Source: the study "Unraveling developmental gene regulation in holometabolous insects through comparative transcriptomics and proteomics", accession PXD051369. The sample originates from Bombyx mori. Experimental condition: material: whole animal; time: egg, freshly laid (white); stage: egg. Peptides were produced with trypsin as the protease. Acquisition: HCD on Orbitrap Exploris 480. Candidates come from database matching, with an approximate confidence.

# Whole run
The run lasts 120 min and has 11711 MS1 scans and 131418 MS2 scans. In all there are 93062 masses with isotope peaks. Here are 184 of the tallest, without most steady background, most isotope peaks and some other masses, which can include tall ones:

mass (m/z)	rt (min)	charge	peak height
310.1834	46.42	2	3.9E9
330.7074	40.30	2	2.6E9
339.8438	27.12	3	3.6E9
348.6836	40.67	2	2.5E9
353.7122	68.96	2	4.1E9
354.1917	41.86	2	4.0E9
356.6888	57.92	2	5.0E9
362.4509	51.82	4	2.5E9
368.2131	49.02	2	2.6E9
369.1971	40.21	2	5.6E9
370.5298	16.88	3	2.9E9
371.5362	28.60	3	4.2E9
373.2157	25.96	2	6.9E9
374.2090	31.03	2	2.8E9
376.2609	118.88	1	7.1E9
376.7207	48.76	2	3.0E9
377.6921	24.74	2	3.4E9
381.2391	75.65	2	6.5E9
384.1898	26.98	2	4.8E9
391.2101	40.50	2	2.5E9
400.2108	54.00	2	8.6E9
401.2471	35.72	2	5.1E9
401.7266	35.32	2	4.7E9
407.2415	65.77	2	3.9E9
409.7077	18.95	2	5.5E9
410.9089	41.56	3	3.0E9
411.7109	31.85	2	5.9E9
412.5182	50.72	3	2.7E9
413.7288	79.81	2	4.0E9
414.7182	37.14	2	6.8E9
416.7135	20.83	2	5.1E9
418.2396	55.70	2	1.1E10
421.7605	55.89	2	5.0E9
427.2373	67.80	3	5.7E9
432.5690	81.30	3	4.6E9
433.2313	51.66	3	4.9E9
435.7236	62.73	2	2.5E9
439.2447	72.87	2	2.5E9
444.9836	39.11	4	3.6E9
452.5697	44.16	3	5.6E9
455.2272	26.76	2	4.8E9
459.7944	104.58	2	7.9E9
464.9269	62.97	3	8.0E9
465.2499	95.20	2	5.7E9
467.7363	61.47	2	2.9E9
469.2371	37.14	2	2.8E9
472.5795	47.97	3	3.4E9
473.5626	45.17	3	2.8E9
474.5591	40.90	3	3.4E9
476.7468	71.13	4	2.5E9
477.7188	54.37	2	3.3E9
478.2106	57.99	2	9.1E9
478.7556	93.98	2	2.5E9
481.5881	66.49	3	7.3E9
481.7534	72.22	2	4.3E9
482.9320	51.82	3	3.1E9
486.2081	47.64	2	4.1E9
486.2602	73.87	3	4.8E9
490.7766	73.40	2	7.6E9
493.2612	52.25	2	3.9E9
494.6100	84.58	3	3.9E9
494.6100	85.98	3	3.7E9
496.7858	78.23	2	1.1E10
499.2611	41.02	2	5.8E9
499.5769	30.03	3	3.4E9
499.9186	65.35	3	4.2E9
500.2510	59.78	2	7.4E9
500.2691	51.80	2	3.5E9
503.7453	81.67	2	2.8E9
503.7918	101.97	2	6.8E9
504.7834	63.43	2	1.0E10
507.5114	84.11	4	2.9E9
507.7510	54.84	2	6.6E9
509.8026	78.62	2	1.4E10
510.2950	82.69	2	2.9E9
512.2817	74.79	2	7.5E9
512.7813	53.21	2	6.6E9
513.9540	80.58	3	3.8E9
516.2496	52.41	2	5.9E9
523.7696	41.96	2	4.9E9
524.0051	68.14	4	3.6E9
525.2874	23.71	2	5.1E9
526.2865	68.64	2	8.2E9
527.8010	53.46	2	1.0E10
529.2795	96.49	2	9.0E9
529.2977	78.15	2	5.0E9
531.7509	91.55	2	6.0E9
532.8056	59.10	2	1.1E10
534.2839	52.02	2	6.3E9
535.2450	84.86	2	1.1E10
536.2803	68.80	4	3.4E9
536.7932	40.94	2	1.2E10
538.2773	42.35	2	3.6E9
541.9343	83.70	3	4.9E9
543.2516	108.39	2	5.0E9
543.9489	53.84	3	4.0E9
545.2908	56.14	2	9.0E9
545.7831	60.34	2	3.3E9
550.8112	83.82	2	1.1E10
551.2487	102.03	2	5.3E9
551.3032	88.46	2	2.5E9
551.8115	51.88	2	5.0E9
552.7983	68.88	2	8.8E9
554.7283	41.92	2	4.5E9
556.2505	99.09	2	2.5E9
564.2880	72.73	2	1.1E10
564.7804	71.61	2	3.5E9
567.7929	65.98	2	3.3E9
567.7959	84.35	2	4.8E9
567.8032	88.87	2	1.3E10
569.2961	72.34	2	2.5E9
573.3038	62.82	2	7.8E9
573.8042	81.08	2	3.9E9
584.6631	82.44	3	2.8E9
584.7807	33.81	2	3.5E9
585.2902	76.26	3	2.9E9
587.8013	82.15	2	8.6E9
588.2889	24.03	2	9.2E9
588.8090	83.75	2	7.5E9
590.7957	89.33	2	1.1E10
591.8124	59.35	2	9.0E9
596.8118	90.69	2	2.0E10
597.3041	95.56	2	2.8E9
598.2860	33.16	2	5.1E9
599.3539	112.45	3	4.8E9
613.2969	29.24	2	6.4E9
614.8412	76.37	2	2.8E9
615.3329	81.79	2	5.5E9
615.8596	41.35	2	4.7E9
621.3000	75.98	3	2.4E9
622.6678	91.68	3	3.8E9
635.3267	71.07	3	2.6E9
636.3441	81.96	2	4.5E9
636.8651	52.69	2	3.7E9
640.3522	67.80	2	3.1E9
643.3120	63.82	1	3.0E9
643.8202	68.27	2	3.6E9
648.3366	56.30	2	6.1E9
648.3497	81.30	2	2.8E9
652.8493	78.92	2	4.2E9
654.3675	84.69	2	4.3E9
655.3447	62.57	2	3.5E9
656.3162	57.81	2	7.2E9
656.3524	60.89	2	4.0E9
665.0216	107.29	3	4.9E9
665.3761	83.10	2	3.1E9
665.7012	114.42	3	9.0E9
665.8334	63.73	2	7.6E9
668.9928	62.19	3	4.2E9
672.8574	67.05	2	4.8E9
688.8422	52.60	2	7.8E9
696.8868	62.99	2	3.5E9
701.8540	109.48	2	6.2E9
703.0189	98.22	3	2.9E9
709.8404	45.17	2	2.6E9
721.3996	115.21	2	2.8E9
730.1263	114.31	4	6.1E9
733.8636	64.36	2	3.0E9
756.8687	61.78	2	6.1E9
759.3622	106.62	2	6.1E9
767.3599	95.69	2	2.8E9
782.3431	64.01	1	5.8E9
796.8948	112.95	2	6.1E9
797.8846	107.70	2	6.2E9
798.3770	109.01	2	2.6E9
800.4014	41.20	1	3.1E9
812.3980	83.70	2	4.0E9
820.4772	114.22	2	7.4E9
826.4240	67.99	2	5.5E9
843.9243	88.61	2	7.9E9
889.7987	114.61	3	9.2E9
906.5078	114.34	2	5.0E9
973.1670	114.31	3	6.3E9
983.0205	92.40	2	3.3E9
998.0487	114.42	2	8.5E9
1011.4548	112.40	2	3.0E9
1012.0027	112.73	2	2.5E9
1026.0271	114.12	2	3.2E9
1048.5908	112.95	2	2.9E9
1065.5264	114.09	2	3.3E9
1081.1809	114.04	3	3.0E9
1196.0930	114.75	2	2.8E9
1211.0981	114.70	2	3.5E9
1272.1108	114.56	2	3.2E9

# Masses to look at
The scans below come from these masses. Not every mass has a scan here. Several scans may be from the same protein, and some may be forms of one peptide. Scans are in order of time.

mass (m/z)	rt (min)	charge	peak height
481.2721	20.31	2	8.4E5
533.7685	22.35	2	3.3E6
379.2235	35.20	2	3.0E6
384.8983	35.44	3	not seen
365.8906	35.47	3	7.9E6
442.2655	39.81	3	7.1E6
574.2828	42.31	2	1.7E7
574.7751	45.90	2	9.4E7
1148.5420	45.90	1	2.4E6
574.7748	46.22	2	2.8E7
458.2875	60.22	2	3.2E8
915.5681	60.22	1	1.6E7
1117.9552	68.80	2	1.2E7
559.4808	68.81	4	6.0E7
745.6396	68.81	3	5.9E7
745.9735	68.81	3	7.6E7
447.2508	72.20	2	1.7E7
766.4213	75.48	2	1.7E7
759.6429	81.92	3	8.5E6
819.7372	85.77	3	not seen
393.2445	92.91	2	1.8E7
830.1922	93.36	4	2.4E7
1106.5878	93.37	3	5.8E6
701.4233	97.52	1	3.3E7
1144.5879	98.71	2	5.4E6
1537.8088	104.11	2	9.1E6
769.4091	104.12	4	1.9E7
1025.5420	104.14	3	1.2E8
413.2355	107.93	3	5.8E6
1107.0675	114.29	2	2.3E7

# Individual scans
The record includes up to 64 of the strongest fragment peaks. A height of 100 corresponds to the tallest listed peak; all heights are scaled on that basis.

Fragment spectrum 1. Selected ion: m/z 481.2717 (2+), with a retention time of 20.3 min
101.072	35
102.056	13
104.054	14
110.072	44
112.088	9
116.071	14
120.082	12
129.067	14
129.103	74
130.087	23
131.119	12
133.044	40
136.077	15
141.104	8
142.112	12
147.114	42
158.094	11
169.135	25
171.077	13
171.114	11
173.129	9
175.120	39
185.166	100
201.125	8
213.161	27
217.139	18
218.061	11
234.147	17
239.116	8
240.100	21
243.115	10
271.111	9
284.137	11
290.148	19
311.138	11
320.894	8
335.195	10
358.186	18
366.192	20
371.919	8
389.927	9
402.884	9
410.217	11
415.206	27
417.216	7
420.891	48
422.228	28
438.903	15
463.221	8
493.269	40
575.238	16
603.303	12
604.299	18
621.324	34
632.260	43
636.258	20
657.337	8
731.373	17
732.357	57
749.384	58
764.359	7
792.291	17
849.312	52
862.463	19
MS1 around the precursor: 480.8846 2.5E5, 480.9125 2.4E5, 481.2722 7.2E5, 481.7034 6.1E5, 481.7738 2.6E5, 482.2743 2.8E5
Possible peptides:
  VLQQASTSK: high, 99%
From: RRM domain-containing protein (A0A8R2ANX3)
Assigned peaks:
a2 185.166
y1-H2O 129.103
y7 749.384
y7-NH3 732.357
y1 147.114
y5 493.269
immonium Q 101.072
y6 621.324
y4 422.228
b2 213.161
y1-NH3 130.087
y7-H2O 2+ 366.192
y8 862.463
y6-NH3 604.299
y2 234.147
y7-H2O 731.373
y3 335.195

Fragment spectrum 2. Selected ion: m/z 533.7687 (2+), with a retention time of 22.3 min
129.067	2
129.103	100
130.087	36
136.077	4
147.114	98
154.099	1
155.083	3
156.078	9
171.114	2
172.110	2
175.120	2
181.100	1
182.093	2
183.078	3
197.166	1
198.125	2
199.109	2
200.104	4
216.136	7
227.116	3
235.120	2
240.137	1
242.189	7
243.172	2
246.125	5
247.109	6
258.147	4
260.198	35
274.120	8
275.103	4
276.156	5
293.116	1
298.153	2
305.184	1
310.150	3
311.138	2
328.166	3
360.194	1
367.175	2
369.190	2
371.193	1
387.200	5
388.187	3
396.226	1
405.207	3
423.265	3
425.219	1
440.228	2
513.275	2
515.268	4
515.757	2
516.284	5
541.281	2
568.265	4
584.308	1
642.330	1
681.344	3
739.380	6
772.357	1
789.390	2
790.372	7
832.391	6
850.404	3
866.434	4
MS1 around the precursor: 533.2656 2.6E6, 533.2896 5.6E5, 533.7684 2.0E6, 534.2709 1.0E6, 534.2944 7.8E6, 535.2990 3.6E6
Possible peptides:
  QAQPTTAAAAH: fairly high, 90%
From: ATP synthase subunit d, mitochondrial (100101181, Q1HPP3)
Assigned peaks:
y1 156.078
y8 739.380
b2 200.104
y9-NH3 850.404
b3-H2O 310.150
b2-NH3 183.078
b3 328.166
y2 227.116
b2-H2O 182.093
y4 369.190
y3 298.153
b3-NH3 311.138
y6 541.281
a2 172.110
y5 440.228
b4 425.219
y7 642.330

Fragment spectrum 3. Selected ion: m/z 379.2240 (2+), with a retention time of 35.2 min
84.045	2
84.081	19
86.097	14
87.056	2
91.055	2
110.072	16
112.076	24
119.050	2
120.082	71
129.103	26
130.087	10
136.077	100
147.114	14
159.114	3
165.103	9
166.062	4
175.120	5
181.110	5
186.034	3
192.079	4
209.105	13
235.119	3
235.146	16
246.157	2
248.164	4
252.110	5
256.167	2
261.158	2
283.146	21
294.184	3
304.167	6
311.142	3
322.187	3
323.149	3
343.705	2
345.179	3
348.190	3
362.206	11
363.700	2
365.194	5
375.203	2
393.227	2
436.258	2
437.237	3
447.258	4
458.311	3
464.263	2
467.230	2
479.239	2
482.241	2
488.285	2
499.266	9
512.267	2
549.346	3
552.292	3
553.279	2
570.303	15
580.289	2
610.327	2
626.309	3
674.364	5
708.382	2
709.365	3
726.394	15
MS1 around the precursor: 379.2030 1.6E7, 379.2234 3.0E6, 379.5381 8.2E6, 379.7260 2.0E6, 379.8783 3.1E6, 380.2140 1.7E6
Possible peptides:
  AHLAAFK: high, 99%
From: ATP synthase subunit d, mitochondrial (100101181, Q1HPP3)
Assigned peaks:
immonium F 120.082
y1-H2O 129.103
immonium K-NH3 84.081
immonium H 110.072
immonium L/I 86.097
y1 147.114
b2 209.105
y1-NH3 130.087
a2 181.110
y3-NH3 348.190
y5 549.346
y2 294.184
b3 322.187
internal-LAA 256.167
y4 436.258
y6 2+ 343.705
b5 464.263
b4 393.227

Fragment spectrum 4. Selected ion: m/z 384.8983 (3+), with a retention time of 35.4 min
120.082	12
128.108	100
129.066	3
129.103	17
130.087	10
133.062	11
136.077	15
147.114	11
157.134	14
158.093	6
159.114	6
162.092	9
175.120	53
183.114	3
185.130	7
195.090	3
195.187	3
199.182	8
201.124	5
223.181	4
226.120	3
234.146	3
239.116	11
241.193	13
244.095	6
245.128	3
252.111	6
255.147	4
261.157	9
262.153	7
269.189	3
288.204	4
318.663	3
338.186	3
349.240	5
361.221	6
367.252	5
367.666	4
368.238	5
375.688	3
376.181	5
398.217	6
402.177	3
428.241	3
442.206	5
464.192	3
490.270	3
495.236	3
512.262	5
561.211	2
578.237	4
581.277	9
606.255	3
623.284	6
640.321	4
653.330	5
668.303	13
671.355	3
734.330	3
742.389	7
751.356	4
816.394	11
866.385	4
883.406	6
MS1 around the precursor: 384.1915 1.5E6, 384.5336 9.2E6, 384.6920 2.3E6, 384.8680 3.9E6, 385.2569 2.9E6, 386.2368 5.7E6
Possible peptides:
  LLALADK[+57.0215]HSK: very low, 25%
  LLALADKH[+57.0215]SK: very low, 15%
These differ only in where the modification sits.
From: NADP-dependent oxidoreductase domain-containing protein (A0A8R2ALZ1), if the peptide is right
Assigned peaks, taking the likeliest candidate:
y1-H2O 129.103
y1 147.114
y1-NH3 130.087
a2 199.182
y6 742.389
y2 234.146
y7 2+ 428.241
y5 671.355

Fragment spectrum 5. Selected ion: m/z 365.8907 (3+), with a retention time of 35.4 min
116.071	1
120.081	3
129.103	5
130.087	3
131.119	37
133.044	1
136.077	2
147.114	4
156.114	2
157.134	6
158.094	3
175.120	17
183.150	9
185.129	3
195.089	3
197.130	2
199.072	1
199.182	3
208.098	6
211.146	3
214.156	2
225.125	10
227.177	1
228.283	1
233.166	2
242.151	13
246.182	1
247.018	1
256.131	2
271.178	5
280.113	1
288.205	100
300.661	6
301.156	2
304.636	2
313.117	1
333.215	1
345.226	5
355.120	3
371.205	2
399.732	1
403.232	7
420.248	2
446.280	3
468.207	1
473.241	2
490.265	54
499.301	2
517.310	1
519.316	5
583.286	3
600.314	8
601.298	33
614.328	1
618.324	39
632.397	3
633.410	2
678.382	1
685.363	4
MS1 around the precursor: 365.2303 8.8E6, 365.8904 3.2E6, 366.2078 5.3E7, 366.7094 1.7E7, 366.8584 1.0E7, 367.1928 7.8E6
Possible peptides:
  LLALADKHSK: fairly high, 90%
From: NADP-dependent oxidoreductase domain-containing protein (A0A8R2ALZ1)
Assigned peaks:
y1-H2O 129.103
y1 147.114
y6 685.363
a2 199.182
y1-NH3 130.087
y3 371.205
y4 499.301
y5 614.328
b2 227.177
y7 2+ 399.732

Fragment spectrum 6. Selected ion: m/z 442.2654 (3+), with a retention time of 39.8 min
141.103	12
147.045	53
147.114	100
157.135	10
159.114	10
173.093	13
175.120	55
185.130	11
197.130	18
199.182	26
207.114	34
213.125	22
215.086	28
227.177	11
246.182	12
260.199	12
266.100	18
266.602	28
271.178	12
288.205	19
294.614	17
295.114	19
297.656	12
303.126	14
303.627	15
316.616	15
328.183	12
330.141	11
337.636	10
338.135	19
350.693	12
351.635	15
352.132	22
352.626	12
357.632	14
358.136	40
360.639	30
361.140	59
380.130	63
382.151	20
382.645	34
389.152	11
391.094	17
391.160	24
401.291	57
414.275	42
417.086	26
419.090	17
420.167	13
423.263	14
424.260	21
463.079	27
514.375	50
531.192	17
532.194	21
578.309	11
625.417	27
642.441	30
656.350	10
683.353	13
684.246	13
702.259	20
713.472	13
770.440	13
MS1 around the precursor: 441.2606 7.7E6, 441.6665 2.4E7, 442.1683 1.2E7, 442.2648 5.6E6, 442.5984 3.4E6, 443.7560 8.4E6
Possible peptides:
  HSK[+57.0215]TTAQILIR: low, 45%
  H[+57.0215]SKTTAQILIR: very low, 20%
These differ only in where the modification sits.
From: NADP-dependent oxidoreductase domain-containing protein (A0A8R2ALZ1), if the peptide is right
Assigned peaks, taking the likeliest candidate:
y3 401.291
y1 175.120
y4 514.375
y5 642.441
y2 288.205
b6 683.353
y6 713.472
y2-NH3 271.178
b5-H2O 2+ 297.656

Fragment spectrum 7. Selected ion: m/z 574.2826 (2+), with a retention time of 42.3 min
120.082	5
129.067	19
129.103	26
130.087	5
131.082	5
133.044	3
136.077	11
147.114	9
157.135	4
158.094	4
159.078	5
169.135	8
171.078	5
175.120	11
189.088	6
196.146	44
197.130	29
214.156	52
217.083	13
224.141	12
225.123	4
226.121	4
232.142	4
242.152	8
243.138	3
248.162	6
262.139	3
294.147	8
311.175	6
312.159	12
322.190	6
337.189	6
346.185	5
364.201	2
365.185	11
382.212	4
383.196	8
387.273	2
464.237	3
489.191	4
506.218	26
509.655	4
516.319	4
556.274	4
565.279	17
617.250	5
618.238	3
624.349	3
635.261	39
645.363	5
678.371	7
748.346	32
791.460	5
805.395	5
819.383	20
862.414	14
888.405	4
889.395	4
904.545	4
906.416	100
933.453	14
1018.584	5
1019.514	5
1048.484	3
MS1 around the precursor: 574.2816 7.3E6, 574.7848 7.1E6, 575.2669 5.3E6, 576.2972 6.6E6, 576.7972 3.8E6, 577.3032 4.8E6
Possible peptides:
  QISALEC[+57.0215]NGR: high, 99%
From: NADP-dependent oxidoreductase domain-containing protein (A0A8R2ALZ1)
Assigned peaks:
y8 906.416
a2 214.156
y5 635.261
y6 748.346
y4 506.218
y7 819.383
parent-H2O 2+ 565.279
b3-NH3 312.159
b2-H2O 224.141
y1 175.120
b2 242.152
b4-NH3 383.196
b3-H2O 311.175
y3 346.185
y5-H2O 617.250
internal-SA 159.078
internal-SA-CO 131.082
b2-NH3 225.123
b4-H2O 382.212
y2 232.142
y8-NH3 889.395
y8-H2O 888.405
y4-NH3 489.191
y1-NH3 158.094
y5-NH3 618.238
internal-LE 243.138
immonium C(cam) 133.044
Probably co-isolated: TDAGC[+57.0215]EELVR [z=2] - b2 217.083, y3 387.273, y4 516.319, y5 645.363, y6 805.395, y7 862.414, y8 933.453, y9 1048.484

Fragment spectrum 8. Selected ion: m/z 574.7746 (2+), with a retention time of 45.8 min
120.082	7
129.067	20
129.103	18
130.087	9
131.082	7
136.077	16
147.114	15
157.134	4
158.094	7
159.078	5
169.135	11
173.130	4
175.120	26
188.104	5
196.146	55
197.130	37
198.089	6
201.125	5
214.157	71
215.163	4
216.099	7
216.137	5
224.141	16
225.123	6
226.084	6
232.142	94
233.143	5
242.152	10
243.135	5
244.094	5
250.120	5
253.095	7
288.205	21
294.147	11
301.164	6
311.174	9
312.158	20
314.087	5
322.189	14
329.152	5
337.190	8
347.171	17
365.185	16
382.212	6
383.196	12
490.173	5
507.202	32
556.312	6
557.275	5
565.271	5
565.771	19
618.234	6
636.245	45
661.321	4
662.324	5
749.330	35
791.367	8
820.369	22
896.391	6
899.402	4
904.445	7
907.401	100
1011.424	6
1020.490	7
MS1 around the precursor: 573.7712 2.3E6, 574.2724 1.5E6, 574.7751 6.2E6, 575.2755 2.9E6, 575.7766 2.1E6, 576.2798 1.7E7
Relative to scan 7, this peptide measures about 0.98 Da heavier. Recurring here: scan 7's b2, y1 and y2. Shifted by that mass: scan 7's y3 to 347.171, y4 to 507.202, y5 to 636.245, y6 to 749.330, y7 to 820.369.
Possible peptides:
  QISALEC[+57.0215]N[+0.9840]GR: high, 99%
From: NADP-dependent oxidoreductase domain-containing protein (A0A8R2ALZ1)
Assigned peaks:
y8 907.401
y2 232.142
a2 214.157
y5 636.245
y6 749.330
y4 507.202
y1 175.120
y7 820.369
b3-NH3 312.158
parent-H2O 2+ 565.771
y3 347.171
b2-H2O 224.141
b4-NH3 383.196
b2 242.152
b3-H2O 311.174
y1-NH3 158.094
internal-SA-CO 131.082
y9 1020.490
b4-H2O 382.212
b2-NH3 225.123
y5-H2O 618.234
internal-IS 201.125
internal-LE 243.135
internal-SA 159.078
y4-NH3 490.173
b8-H2O 899.402
internal-IS-CO 173.130

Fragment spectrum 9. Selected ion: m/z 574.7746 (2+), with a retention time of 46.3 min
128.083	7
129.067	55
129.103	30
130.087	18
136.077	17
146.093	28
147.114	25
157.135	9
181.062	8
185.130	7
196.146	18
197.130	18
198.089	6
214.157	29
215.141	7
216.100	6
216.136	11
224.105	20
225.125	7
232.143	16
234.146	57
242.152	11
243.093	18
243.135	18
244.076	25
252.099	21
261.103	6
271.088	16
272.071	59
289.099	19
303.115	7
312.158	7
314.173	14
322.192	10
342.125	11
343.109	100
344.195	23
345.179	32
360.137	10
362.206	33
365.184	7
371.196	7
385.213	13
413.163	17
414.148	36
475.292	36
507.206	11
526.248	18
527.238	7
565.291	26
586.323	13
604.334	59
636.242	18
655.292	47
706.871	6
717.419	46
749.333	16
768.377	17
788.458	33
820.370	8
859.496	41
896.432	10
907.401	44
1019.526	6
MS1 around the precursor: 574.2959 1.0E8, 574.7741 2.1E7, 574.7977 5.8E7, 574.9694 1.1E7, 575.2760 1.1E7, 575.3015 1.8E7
Same precursor as scan 8. Recurring here: that scan's b2, y2, y4, y5, y6, y7 and y8.
Possible peptides:
  QISALEC[+57.0215]N[+0.9840]GR: fairly high, 90%
From: NADP-dependent oxidoreductase domain-containing protein (A0A8R2ALZ1)
Assigned peaks:
y8 907.401
a2 214.157
y5 636.242
y2 232.143
y6 749.333
y4 507.206
b2 242.152
y7 820.370
b2-NH3 225.125
b3-NH3 312.158

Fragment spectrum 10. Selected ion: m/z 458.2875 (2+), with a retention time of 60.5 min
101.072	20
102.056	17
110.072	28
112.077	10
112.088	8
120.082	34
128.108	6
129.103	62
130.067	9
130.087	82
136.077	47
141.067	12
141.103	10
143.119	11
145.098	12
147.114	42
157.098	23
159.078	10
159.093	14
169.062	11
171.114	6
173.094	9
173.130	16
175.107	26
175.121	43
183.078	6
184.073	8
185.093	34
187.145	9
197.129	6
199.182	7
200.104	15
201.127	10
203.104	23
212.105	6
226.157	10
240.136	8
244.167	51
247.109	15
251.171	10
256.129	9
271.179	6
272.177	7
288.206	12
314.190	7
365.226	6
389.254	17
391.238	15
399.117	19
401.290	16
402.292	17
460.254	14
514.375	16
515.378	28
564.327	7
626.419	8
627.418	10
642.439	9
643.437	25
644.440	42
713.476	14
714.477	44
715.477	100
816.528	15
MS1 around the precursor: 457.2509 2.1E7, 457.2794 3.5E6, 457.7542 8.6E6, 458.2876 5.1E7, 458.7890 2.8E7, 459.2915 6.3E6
Possible peptides:
  TTAQILIR: high, 99%
From: NADP-dependent oxidoreductase domain-containing protein (A0A8R2ALZ1)
Assigned peaks:
y1 175.121
b2-H2O 185.093
a2 175.107
b2 203.104
immonium Q 101.072
y4 514.375
y3 401.290
y6 713.476
y2 288.206
y5 642.439
b3-H2O 256.129
immonium R-NH3 112.088
y2-NH3 271.179

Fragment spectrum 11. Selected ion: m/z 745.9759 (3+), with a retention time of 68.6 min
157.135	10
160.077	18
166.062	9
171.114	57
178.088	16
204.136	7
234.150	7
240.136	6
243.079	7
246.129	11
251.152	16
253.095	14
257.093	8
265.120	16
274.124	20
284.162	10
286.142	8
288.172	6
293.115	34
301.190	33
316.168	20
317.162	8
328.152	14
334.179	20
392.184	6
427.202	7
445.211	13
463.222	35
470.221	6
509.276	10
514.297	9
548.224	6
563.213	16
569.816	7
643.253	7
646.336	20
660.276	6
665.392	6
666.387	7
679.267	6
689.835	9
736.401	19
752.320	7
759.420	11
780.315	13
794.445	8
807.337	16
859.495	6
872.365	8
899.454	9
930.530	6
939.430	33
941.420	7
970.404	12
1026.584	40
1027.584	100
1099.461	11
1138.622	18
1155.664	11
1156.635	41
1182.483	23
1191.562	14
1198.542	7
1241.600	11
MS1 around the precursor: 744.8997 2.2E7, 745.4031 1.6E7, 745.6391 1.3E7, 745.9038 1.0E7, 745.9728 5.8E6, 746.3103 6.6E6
Possible peptides:
  LC[+57.0215]TMGDTHHPDYPFHDEY with an M+1 precursor: fairly high, 90%
From: NADP-dependent oxidoreductase domain-containing protein (A0A8R2ALZ1)
Assigned peaks:
y2-H2O 293.115
y9 1182.483
b2 274.124
y4 563.213
y6 807.337
y7 970.404
a2 246.129
y10 2+ 660.276

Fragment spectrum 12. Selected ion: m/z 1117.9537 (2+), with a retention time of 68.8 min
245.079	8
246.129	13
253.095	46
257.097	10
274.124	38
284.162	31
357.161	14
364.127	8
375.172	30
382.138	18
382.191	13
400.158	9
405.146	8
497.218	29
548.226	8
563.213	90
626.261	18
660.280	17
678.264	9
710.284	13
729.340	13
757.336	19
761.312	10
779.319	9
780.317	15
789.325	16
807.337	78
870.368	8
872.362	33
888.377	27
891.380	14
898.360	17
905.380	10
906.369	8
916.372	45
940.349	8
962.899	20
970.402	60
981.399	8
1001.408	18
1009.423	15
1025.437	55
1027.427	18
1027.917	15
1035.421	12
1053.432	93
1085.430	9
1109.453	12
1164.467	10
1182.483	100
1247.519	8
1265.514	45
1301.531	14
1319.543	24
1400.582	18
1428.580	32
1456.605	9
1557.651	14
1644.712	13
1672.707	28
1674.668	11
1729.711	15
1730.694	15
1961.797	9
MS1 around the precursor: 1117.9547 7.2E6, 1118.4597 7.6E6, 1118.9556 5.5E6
Possible peptides:
  LC[+57.0215]TMGDTHHPDYPFHDEY: high, 99%
From: NADP-dependent oxidoreductase domain-containing protein (A0A8R2ALZ1)
Assigned peaks:
y9 1182.483
b9 1053.432
y4 563.213
y6 807.337
y7 970.402
a9 1025.437
internal-HD 253.095
b8 916.372
b11 1265.514
b2 274.124
b12 1428.580
b3 375.172
internal-PFHD 497.218
b14 1672.707
a8 888.377
y10 1319.543
b16 2+ 962.899
internal-PDYPFH 757.336
internal-PFHDE 626.261
a12 1400.582
b17 2+ 1027.427
internal-HDE 382.138
b8-H2O 898.360
y10 2+ 660.280
y6-H2O 789.325
y14 1729.711
y10-H2O 1301.531
b3-H2O 357.161
y12 1557.651
y5 710.284
internal-PFH 382.191
a2 246.129
a14 1644.712
b9-H2O 1035.421
parent-NH3 2+ 1109.453
y9-H2O 1164.467
b15 2+ 905.380
y11 1456.605
y8 1085.430
y16 1961.797
b6 678.264
b7 779.319
internal-TMGD 405.146
y16 2+ 981.399
internal-DE 245.079
internal-HDE-H2O 364.127

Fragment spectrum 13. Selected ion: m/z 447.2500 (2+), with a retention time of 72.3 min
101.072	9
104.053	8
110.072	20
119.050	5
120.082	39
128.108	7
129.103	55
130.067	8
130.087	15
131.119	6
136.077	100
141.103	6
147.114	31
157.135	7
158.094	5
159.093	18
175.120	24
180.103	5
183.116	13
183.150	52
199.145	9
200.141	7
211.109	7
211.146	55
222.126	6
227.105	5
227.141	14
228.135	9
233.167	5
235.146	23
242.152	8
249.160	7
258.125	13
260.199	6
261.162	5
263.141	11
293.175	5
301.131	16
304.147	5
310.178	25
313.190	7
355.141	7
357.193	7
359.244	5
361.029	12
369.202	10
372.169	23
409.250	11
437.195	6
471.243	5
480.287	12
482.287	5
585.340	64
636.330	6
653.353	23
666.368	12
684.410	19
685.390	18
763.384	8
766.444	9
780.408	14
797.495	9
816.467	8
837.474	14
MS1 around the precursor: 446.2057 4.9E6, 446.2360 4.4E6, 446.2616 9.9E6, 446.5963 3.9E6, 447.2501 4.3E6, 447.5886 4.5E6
Possible peptides:
  INWAVYK: high, 99%
From: ATP synthase subunit d, mitochondrial (100101181, Q1HPP3)
Assigned peaks:
immonium Y 136.077
y1-H2O 129.103
y1 147.114
y2 310.178
internal-NWA 372.169
immonium W 159.093
y1-NH3 130.087
y6 780.408
y5 666.368
y4 480.287
y3 409.250
b2 228.135
y6-NH3 763.384
a2 200.141
internal-WAV 357.193
b2-NH3 211.109

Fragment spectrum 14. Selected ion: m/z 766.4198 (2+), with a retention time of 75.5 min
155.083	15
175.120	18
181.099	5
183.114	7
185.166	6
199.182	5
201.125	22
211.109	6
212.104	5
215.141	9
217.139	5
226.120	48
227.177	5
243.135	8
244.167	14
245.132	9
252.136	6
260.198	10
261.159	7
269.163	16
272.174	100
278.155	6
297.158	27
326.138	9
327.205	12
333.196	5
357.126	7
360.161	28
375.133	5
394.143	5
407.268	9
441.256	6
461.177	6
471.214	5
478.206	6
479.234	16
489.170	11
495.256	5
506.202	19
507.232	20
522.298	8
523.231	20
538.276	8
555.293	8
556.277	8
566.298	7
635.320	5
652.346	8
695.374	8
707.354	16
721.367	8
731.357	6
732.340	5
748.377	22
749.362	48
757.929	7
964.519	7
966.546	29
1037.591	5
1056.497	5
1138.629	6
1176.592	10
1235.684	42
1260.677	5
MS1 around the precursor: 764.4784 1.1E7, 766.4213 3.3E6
Possible peptides:
  PGAAPTAPQLLQDPR: high, 99%
From: NADP-dependent oxidoreductase domain-containing protein (A0A8R2ALZ1)
Assigned peaks:
y2 272.174
b3 226.120
y11 1235.684
y8 966.546
b4 297.158
y1 175.120
a4 269.163
b2 155.083
internal-PQLLQD 695.374
b7 566.298
y10 1138.629
b13 1260.677
b6 495.256
y9 1037.591

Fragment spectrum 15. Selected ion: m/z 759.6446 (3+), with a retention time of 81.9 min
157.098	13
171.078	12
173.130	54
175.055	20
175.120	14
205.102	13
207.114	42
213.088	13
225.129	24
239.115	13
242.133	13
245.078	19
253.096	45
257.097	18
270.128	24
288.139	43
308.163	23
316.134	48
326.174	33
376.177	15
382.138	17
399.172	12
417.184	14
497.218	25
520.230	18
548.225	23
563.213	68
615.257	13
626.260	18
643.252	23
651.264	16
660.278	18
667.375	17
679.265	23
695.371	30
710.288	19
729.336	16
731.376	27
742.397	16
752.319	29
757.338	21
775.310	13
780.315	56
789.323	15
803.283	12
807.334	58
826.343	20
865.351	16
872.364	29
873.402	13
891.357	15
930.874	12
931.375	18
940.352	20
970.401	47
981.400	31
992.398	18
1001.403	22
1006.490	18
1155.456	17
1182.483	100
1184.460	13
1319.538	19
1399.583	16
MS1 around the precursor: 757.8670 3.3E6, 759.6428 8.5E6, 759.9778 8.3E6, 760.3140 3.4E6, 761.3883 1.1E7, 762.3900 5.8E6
Relative to scan 12, the neutral mass is about 42.02 Da heavier. Shared peaks include scan 12's y4, y5, y6, y7, y9, y10, y10 2+ and y16 2+. Shifted by that mass: scan 12's b2 to 316.134, b3 to 417.184.
Possible peptides:
  [+42.0106]-LC[+57.0215]TMGDTHHPDYPFHDEY: fairly high, 85%
From: NADP-dependent oxidoreductase domain-containing protein (A0A8R2ALZ1)
Assigned peaks:
y9 1182.483
y4 563.213
y6 807.334
b2 316.134
y7 970.401
a2 288.139
y16 2+ 981.400
internal-PFHD 497.218
b4 548.225
internal-PDYPFH 757.338
y10 1319.538
y5 710.288
y15 2+ isotope 931.375
a4 520.230
y10 2+ 660.278
internal-PFHDE 626.260
internal-HDE 382.138
y14 2+ 865.351
y10-H2O 2+ 651.264
internal-THH 376.177
y6-H2O 789.323
b3 417.184
b13-H2O 2+ 775.310
b3-H2O 399.172
y15 2+ 930.874

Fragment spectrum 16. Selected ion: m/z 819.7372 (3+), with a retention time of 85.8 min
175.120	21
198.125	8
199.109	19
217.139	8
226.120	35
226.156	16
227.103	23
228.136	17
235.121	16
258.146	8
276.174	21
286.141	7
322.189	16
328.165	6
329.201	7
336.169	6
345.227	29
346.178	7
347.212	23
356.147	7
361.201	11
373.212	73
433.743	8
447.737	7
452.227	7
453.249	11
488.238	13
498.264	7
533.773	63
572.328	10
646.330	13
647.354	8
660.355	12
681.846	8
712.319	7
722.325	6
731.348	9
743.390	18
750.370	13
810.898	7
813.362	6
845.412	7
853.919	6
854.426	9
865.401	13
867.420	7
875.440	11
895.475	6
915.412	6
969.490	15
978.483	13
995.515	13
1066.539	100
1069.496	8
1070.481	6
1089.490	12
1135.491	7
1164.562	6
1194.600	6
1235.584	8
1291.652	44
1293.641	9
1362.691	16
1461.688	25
Possible peptides:
  KPTFWPHTPEEQLDYVDPEK with an M+1 precursor: high, 99%
From: ATP synthase subunit d, mitochondrial (100101181, Q1HPP3)
Assigned peaks:
y3 373.212
y12 1461.688
b2 226.156
y4 488.238
y6 750.370
b8 995.515
y7 865.401
y8 978.483
b5 660.355
y12 2+ 731.348
b14 2+ isotope 854.426
y10 1235.584
y2-H2O 258.146
b7 2+ 447.737
b14-NH3 2+ 845.412
internal-PEE 356.147
internal-PEEQLD 712.319
internal-PTF 346.178
b8 2+ 498.264
internal-PTF-H2O 328.165
y19 2+ 1164.562
internal-PHT 336.169
b14 2+ 853.919

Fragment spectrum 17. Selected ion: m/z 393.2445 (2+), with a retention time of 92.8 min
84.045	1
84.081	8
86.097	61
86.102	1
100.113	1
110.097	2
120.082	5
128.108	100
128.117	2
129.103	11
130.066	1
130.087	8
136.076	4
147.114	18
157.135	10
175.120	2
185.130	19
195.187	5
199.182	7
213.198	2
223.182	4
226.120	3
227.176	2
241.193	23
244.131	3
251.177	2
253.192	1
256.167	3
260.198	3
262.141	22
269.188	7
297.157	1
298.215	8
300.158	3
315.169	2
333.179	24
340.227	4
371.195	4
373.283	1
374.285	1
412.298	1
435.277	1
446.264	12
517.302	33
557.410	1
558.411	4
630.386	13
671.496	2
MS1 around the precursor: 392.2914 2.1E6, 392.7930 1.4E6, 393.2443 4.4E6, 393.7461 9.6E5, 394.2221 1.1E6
Possible peptides:
  [+42.0106]-LLALADK: fairly high, 90%
From: NADP-dependent oxidoreductase domain-containing protein (A0A8R2ALZ1)
Assigned peaks:
a1 128.108
immonium L/I 86.097
y5 517.302
y3 333.179
a2 241.193
y2 262.141
internal-LA 185.130
y1 147.114
y6 630.386
y4 446.264
y1-H2O 129.103
internal-LA-CO 157.135
internal-LAL 298.215
immonium K-NH3 84.081
y1-NH3 130.087
b2 269.188
internal-ALAD 371.195
b3 340.227
internal-ALA 256.167
internal-LAD 300.158
y2-H2O 244.131
b2-H2O 251.177
y3-H2O 315.169

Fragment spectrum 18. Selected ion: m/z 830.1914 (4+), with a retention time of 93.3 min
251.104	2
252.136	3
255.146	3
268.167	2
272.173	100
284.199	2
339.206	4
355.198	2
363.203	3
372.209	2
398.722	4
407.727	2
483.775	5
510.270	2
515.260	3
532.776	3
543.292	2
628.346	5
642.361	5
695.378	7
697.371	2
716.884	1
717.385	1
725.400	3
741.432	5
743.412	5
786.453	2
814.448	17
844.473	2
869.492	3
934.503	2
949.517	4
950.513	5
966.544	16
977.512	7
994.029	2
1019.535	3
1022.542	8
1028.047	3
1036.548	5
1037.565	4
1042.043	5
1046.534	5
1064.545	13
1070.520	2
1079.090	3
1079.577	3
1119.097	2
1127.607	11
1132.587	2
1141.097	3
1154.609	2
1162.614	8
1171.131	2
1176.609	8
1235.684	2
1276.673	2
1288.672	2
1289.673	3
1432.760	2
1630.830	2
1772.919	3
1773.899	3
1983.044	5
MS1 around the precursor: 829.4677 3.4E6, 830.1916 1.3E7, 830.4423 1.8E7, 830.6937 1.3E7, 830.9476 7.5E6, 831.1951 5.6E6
Relative to scan 14, the neutral mass is about 1785.91 Da heavier. Recurring here: that scan's y2, y8 and y11.
Possible peptides:
  SRDIAVTAYSPLGSPDRPGAAPTAPQLLQDPR: high, 99%
From: NADP-dependent oxidoreductase domain-containing protein (A0A8R2ALZ1)
Assigned peaks:
y2 272.173
b8 814.448
y8 966.544
b10 1064.545
y22 2+ 1127.607
y20 2+ 1022.542
b24 2+ 1176.609
y23-NH3 2+ 1162.614
b9 977.512
internal-PQLLQD 695.378
y6 741.432
y5 628.346
b7 743.412
y8 2+ 483.775
b21 2+ 1042.043
b6 642.361
b10-H2O 1046.534
a10 1036.548
y18 2+ 950.513
b8-H2O 2+ 398.722
internal-PQL 339.206
y8-NH3 949.517
b23 2+ 1141.097
b7-H2O 725.400
y4 515.260
b7-H2O 2+ 363.203
y2-NH3 255.146
y7 869.492
b10 2+ 532.776
y21 2+ 1079.090
a8 786.453
b5 543.292
internal-YS 251.104
b8 2+ 407.727
y22-NH3 2+ 1119.097
y19 2+ 994.029
y23 2+ 1171.131
internal-SPLG 355.198
b7 2+ 372.209
internal-PLG 268.167
y11 1235.684
b16 1630.830
internal-IAV 284.199
b23-NH3 2+ 1132.587
y16 2+ 844.473

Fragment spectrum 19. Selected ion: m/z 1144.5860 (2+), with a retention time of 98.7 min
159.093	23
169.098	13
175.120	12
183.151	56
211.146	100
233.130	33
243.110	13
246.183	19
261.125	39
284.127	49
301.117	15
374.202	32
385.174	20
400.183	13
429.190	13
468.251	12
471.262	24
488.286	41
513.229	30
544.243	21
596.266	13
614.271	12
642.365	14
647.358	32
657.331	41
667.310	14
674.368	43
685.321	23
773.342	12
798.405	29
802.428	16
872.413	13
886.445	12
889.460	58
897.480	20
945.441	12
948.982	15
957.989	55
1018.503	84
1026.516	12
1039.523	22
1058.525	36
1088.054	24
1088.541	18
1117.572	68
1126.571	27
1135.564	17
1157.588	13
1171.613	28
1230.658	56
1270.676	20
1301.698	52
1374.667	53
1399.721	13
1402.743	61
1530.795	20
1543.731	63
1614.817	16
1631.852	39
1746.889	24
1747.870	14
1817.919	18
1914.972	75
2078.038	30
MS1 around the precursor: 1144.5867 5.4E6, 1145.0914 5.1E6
Possible peptides:
  IPYPADTQTALVESQWNQVK: high, 99%
From: ATP synthase subunit d, mitochondrial (100101181, Q1HPP3)
Assigned peaks:
b2 211.146
y8 1018.503
y17 1914.972
y9 1117.572
y12 1402.743
y7 889.460
y10 1230.658
a2 183.151
y17 2+ 957.989
y11 1301.698
internal-PAD 284.127
y5 674.368
y4 488.286
b6 657.331
y14 1631.852
internal-PY 261.125
b10 1058.525
internal-PY-CO 233.130
y18 2078.038
b11 1171.613
y19 2+ 1088.054
b4 471.262
y15 1746.889
immonium W 159.093
y18 2+ 1039.523
internal-PYPAD 544.243
y13 1530.795
internal-PADT 385.174
b12 1270.676
y2 246.183
y16 1817.919
b15 1614.817
y6 802.428
y17-H2O 2+ 948.982
b13 1399.721
internal-PA 169.098
internal-NQ 243.110
internal-QWN 429.190
b8 886.445

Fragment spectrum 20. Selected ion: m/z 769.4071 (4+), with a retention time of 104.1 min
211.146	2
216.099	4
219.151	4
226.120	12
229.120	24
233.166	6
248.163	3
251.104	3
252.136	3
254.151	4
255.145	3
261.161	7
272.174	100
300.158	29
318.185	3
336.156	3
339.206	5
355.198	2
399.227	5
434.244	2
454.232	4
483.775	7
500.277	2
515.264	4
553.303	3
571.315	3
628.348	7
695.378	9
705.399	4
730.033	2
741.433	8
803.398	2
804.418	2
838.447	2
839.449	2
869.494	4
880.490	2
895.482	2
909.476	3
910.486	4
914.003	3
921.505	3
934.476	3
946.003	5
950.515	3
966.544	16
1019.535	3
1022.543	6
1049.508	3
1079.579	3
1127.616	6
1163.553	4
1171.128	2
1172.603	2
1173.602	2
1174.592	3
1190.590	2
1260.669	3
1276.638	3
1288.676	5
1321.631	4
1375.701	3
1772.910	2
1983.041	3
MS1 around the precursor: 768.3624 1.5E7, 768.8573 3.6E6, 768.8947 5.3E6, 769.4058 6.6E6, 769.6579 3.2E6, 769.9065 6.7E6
Compared with scan 18, this peptide measures about 243.14 Da lighter. Shared peaks include scan 18's y6, y7, y8, y8 2+, y18 2+, y20 2+, y22 2+ and y23 2+. Shifted by that mass, divided by the ion's charge: that scan's b5 to 300.158 (b3 here), b6 to 399.227 (b4 here), b7 to 500.277 (b5 here), b8 to 571.315 (b6 here), b23 2+ to 1019.535 (b21 2+ here).
Possible peptides:
  DIAVTAYSPLGSPDRPGAAPTAPQLLQDPR: high, 99%
From: NADP-dependent oxidoreductase domain-containing protein (A0A8R2ALZ1)
Assigned peaks:
y2 272.174
b3 300.158
b2 229.120
y8 966.544
internal-PQ 226.120
internal-PQLLQD 695.378
y6 741.433
y5 628.348
y8 2+ 483.775
y22 2+ 1127.616
y20 2+ 1022.543
internal-PQL 339.206
b4 399.227
internal-LQDP 454.232
y4 515.264
y7 869.494
b6-H2O 553.303
b21 2+ 1019.535
internal-YS 251.104
y18 2+ 950.515
y2-NH3 255.145
b6 571.315
internal-TAY 336.156
y23 2+ 1171.128
b8-H2O 803.398
internal-PL 211.146
internal-SPLG 355.198
b5 500.277

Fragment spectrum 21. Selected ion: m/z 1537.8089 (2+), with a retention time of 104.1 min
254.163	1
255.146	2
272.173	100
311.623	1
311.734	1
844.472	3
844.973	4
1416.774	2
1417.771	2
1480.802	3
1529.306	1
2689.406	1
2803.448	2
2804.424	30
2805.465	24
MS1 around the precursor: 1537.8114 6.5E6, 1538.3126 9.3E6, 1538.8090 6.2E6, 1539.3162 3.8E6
Possible peptides:
  DIAVTAYSPLGSPDRPGAAPTAPQLLQDPR: low, 60%
From: NADP-dependent oxidoreductase domain-containing protein (A0A8R2ALZ1), if the peptide is right
Assigned peaks:
y2 272.173
y16 2+ isotope 844.973
y16 2+ 844.472
b28 2803.448
y2-NH3 255.146
y14-NH3 1417.771
y14-H2O 1416.774
parent-NH3 2+ 1529.306
y2-H2O 254.163

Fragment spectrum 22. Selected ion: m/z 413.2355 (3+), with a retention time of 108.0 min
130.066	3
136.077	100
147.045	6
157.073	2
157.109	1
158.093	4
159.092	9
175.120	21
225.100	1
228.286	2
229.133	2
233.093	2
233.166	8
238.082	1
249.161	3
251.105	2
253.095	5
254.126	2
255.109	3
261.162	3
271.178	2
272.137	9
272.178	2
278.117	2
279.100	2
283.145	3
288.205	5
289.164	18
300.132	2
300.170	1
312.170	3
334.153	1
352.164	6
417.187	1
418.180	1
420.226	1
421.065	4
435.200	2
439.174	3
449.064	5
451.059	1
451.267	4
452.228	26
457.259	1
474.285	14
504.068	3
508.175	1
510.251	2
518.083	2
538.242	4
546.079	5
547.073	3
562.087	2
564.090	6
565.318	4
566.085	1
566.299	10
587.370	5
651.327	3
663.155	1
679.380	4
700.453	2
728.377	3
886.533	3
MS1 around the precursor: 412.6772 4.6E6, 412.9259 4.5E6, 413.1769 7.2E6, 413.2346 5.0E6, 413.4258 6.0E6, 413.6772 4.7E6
Possible peptides:
  VDHWLLWLR: high, 99%
From: RRM domain-containing protein (A0A8R2ANX3)
Assigned peaks:
y1 175.120
y3 474.285
immonium W 159.092
b3 352.164
y2 288.205
y4 587.370
y1-NH3 158.093
b4 538.242
internal-DHW 439.174
b5 651.327
y6 886.533
y5 700.453
y3-NH3 2+ 229.133
a4 510.251
y2-NH3 271.178
b3-H2O 334.153
y3-NH3 457.259
y1-H2O 157.109

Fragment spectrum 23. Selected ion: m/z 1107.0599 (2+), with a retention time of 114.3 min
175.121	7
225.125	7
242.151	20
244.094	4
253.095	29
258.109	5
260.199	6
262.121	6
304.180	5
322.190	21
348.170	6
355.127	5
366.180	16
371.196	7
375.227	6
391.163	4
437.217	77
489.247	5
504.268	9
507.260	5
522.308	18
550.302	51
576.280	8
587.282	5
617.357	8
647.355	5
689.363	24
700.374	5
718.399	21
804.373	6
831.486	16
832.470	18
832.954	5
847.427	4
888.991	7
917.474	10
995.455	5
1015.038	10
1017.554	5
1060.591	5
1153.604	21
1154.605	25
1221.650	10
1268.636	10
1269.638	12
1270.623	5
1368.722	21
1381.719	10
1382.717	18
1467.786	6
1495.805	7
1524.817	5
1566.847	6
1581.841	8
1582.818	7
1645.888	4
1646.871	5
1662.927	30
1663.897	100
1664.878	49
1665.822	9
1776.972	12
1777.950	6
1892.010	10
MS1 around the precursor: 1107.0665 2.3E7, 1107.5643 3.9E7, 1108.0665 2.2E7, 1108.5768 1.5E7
Possible peptides:
  IQENFNVFDFQLTLEDIK: fairly high, 90%
From: NADP-dependent oxidoreductase domain-containing protein (A0A8R2ALZ1)
Assigned peaks:
y6 718.399
y11 1368.722
b2 242.151
y7 831.486
y10 1221.650
y4 504.268
y5 617.357
y13 1581.841
b2-NH3 225.125
b3 371.196
y2 260.199
y3 375.227
y12 1467.786

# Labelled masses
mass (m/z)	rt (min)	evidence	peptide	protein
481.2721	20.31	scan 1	VLQQASTSK	RRM domain-containing protein (A0A8R2ANX3)
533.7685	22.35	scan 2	QAQPTTAAAAH	ATP synthase subunit d, mitochondrial (Q1HPP3)
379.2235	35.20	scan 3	AHLAAFK	ATP synthase subunit d, mitochondrial (Q1HPP3)
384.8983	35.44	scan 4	LLALADK[+57.0215]HSK (only a guess)	NADP-dependent oxidoreductase domain-containing protein (A0A8R2ALZ1), if the peptide is right
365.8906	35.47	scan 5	LLALADKHSK	NADP-dependent oxidoreductase domain-containing protein (A0A8R2ALZ1)
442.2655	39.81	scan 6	HSK[+57.0215]TTAQILIR (only a guess)	NADP-dependent oxidoreductase domain-containing protein (A0A8R2ALZ1), if the peptide is right
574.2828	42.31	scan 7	QISALEC[+57.0215]NGR	NADP-dependent oxidoreductase domain-containing protein (A0A8R2ALZ1)
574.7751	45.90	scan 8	QISALEC[+57.0215]N[+0.9840]GR	NADP-dependent oxidoreductase domain-containing protein (A0A8R2ALZ1)
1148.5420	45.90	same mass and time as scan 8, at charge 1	QISALEC[+57.0215]N[+0.9840]GR	NADP-dependent oxidoreductase domain-containing protein (A0A8R2ALZ1)
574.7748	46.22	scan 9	QISALEC[+57.0215]N[+0.9840]GR	NADP-dependent oxidoreductase domain-containing protein (A0A8R2ALZ1)
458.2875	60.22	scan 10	TTAQILIR	NADP-dependent oxidoreductase domain-containing protein (A0A8R2ALZ1)
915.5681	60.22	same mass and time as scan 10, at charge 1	TTAQILIR	NADP-dependent oxidoreductase domain-containing protein (A0A8R2ALZ1)
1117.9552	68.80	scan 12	LC[+57.0215]TMGDTHHPDYPFHDEY	NADP-dependent oxidoreductase domain-containing protein (A0A8R2ALZ1)
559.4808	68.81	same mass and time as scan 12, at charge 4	LC[+57.0215]TMGDTHHPDYPFHDEY	NADP-dependent oxidoreductase domain-containing protein (A0A8R2ALZ1)
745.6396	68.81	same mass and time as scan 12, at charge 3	LC[+57.0215]TMGDTHHPDYPFHDEY	NADP-dependent oxidoreductase domain-containing protein (A0A8R2ALZ1)
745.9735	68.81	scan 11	LC[+57.0215]TMGDTHHPDYPFHDEY with an M+1 precursor	NADP-dependent oxidoreductase domain-containing protein (A0A8R2ALZ1)
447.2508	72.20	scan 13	INWAVYK	ATP synthase subunit d, mitochondrial (Q1HPP3)
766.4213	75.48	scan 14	PGAAPTAPQLLQDPR	NADP-dependent oxidoreductase domain-containing protein (A0A8R2ALZ1)
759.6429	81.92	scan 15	[+42.0106]-LC[+57.0215]TMGDTHHPDYPFHDEY	NADP-dependent oxidoreductase domain-containing protein (A0A8R2ALZ1)
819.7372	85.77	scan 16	KPTFWPHTPEEQLDYVDPEK with an M+1 precursor	ATP synthase subunit d, mitochondrial (Q1HPP3)
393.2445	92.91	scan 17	[+42.0106]-LLALADK	NADP-dependent oxidoreductase domain-containing protein (A0A8R2ALZ1)
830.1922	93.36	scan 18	SRDIAVTAYSPLGSPDRPGAAPTAPQLLQDPR	NADP-dependent oxidoreductase domain-containing protein (A0A8R2ALZ1)
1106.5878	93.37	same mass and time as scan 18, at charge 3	SRDIAVTAYSPLGSPDRPGAAPTAPQLLQDPR	NADP-dependent oxidoreductase domain-containing protein (A0A8R2ALZ1)
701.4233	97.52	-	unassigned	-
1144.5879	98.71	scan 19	IPYPADTQTALVESQWNQVK	ATP synthase subunit d, mitochondrial (Q1HPP3)
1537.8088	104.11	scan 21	DIAVTAYSPLGSPDRPGAAPTAPQLLQDPR (uncertain)	NADP-dependent oxidoreductase domain-containing protein (A0A8R2ALZ1), if the peptide is right
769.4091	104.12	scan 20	DIAVTAYSPLGSPDRPGAAPTAPQLLQDPR	NADP-dependent oxidoreductase domain-containing protein (A0A8R2ALZ1)
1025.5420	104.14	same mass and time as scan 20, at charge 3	DIAVTAYSPLGSPDRPGAAPTAPQLLQDPR	NADP-dependent oxidoreductase domain-containing protein (A0A8R2ALZ1)
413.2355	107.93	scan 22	VDHWLLWLR	RRM domain-containing protein (A0A8R2ANX3)
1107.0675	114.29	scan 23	IQENFNVFDFQLTLEDIK	NADP-dependent oxidoreductase domain-containing protein (A0A8R2ALZ1)

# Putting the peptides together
- Scans 1 and 22: 2 peptides of RRM domain-containing protein (A0A8R2ANX3). These scans cover residues 95-103 and 850-858 of its 892 residues.
- Scans 2, 3, 13, 16 and 19: 5 peptides of ATP synthase subunit d, mitochondrial (100101181, Q1HPP3). These scans cover residues 25-31, 51-57, 78-97 and 149-179 of its 179 residues.
- Scans 5, 7, 8, 9, 10, 11, 12, 14, 15, 17, 18, 20 and 23: 9 peptides of NADP-dependent oxidoreductase domain-containing protein (A0A8R2ALZ1). These scans cover residues 202-251 and 270-315 of its 315 residues. Scans 4, 6 and 21 may belong here too.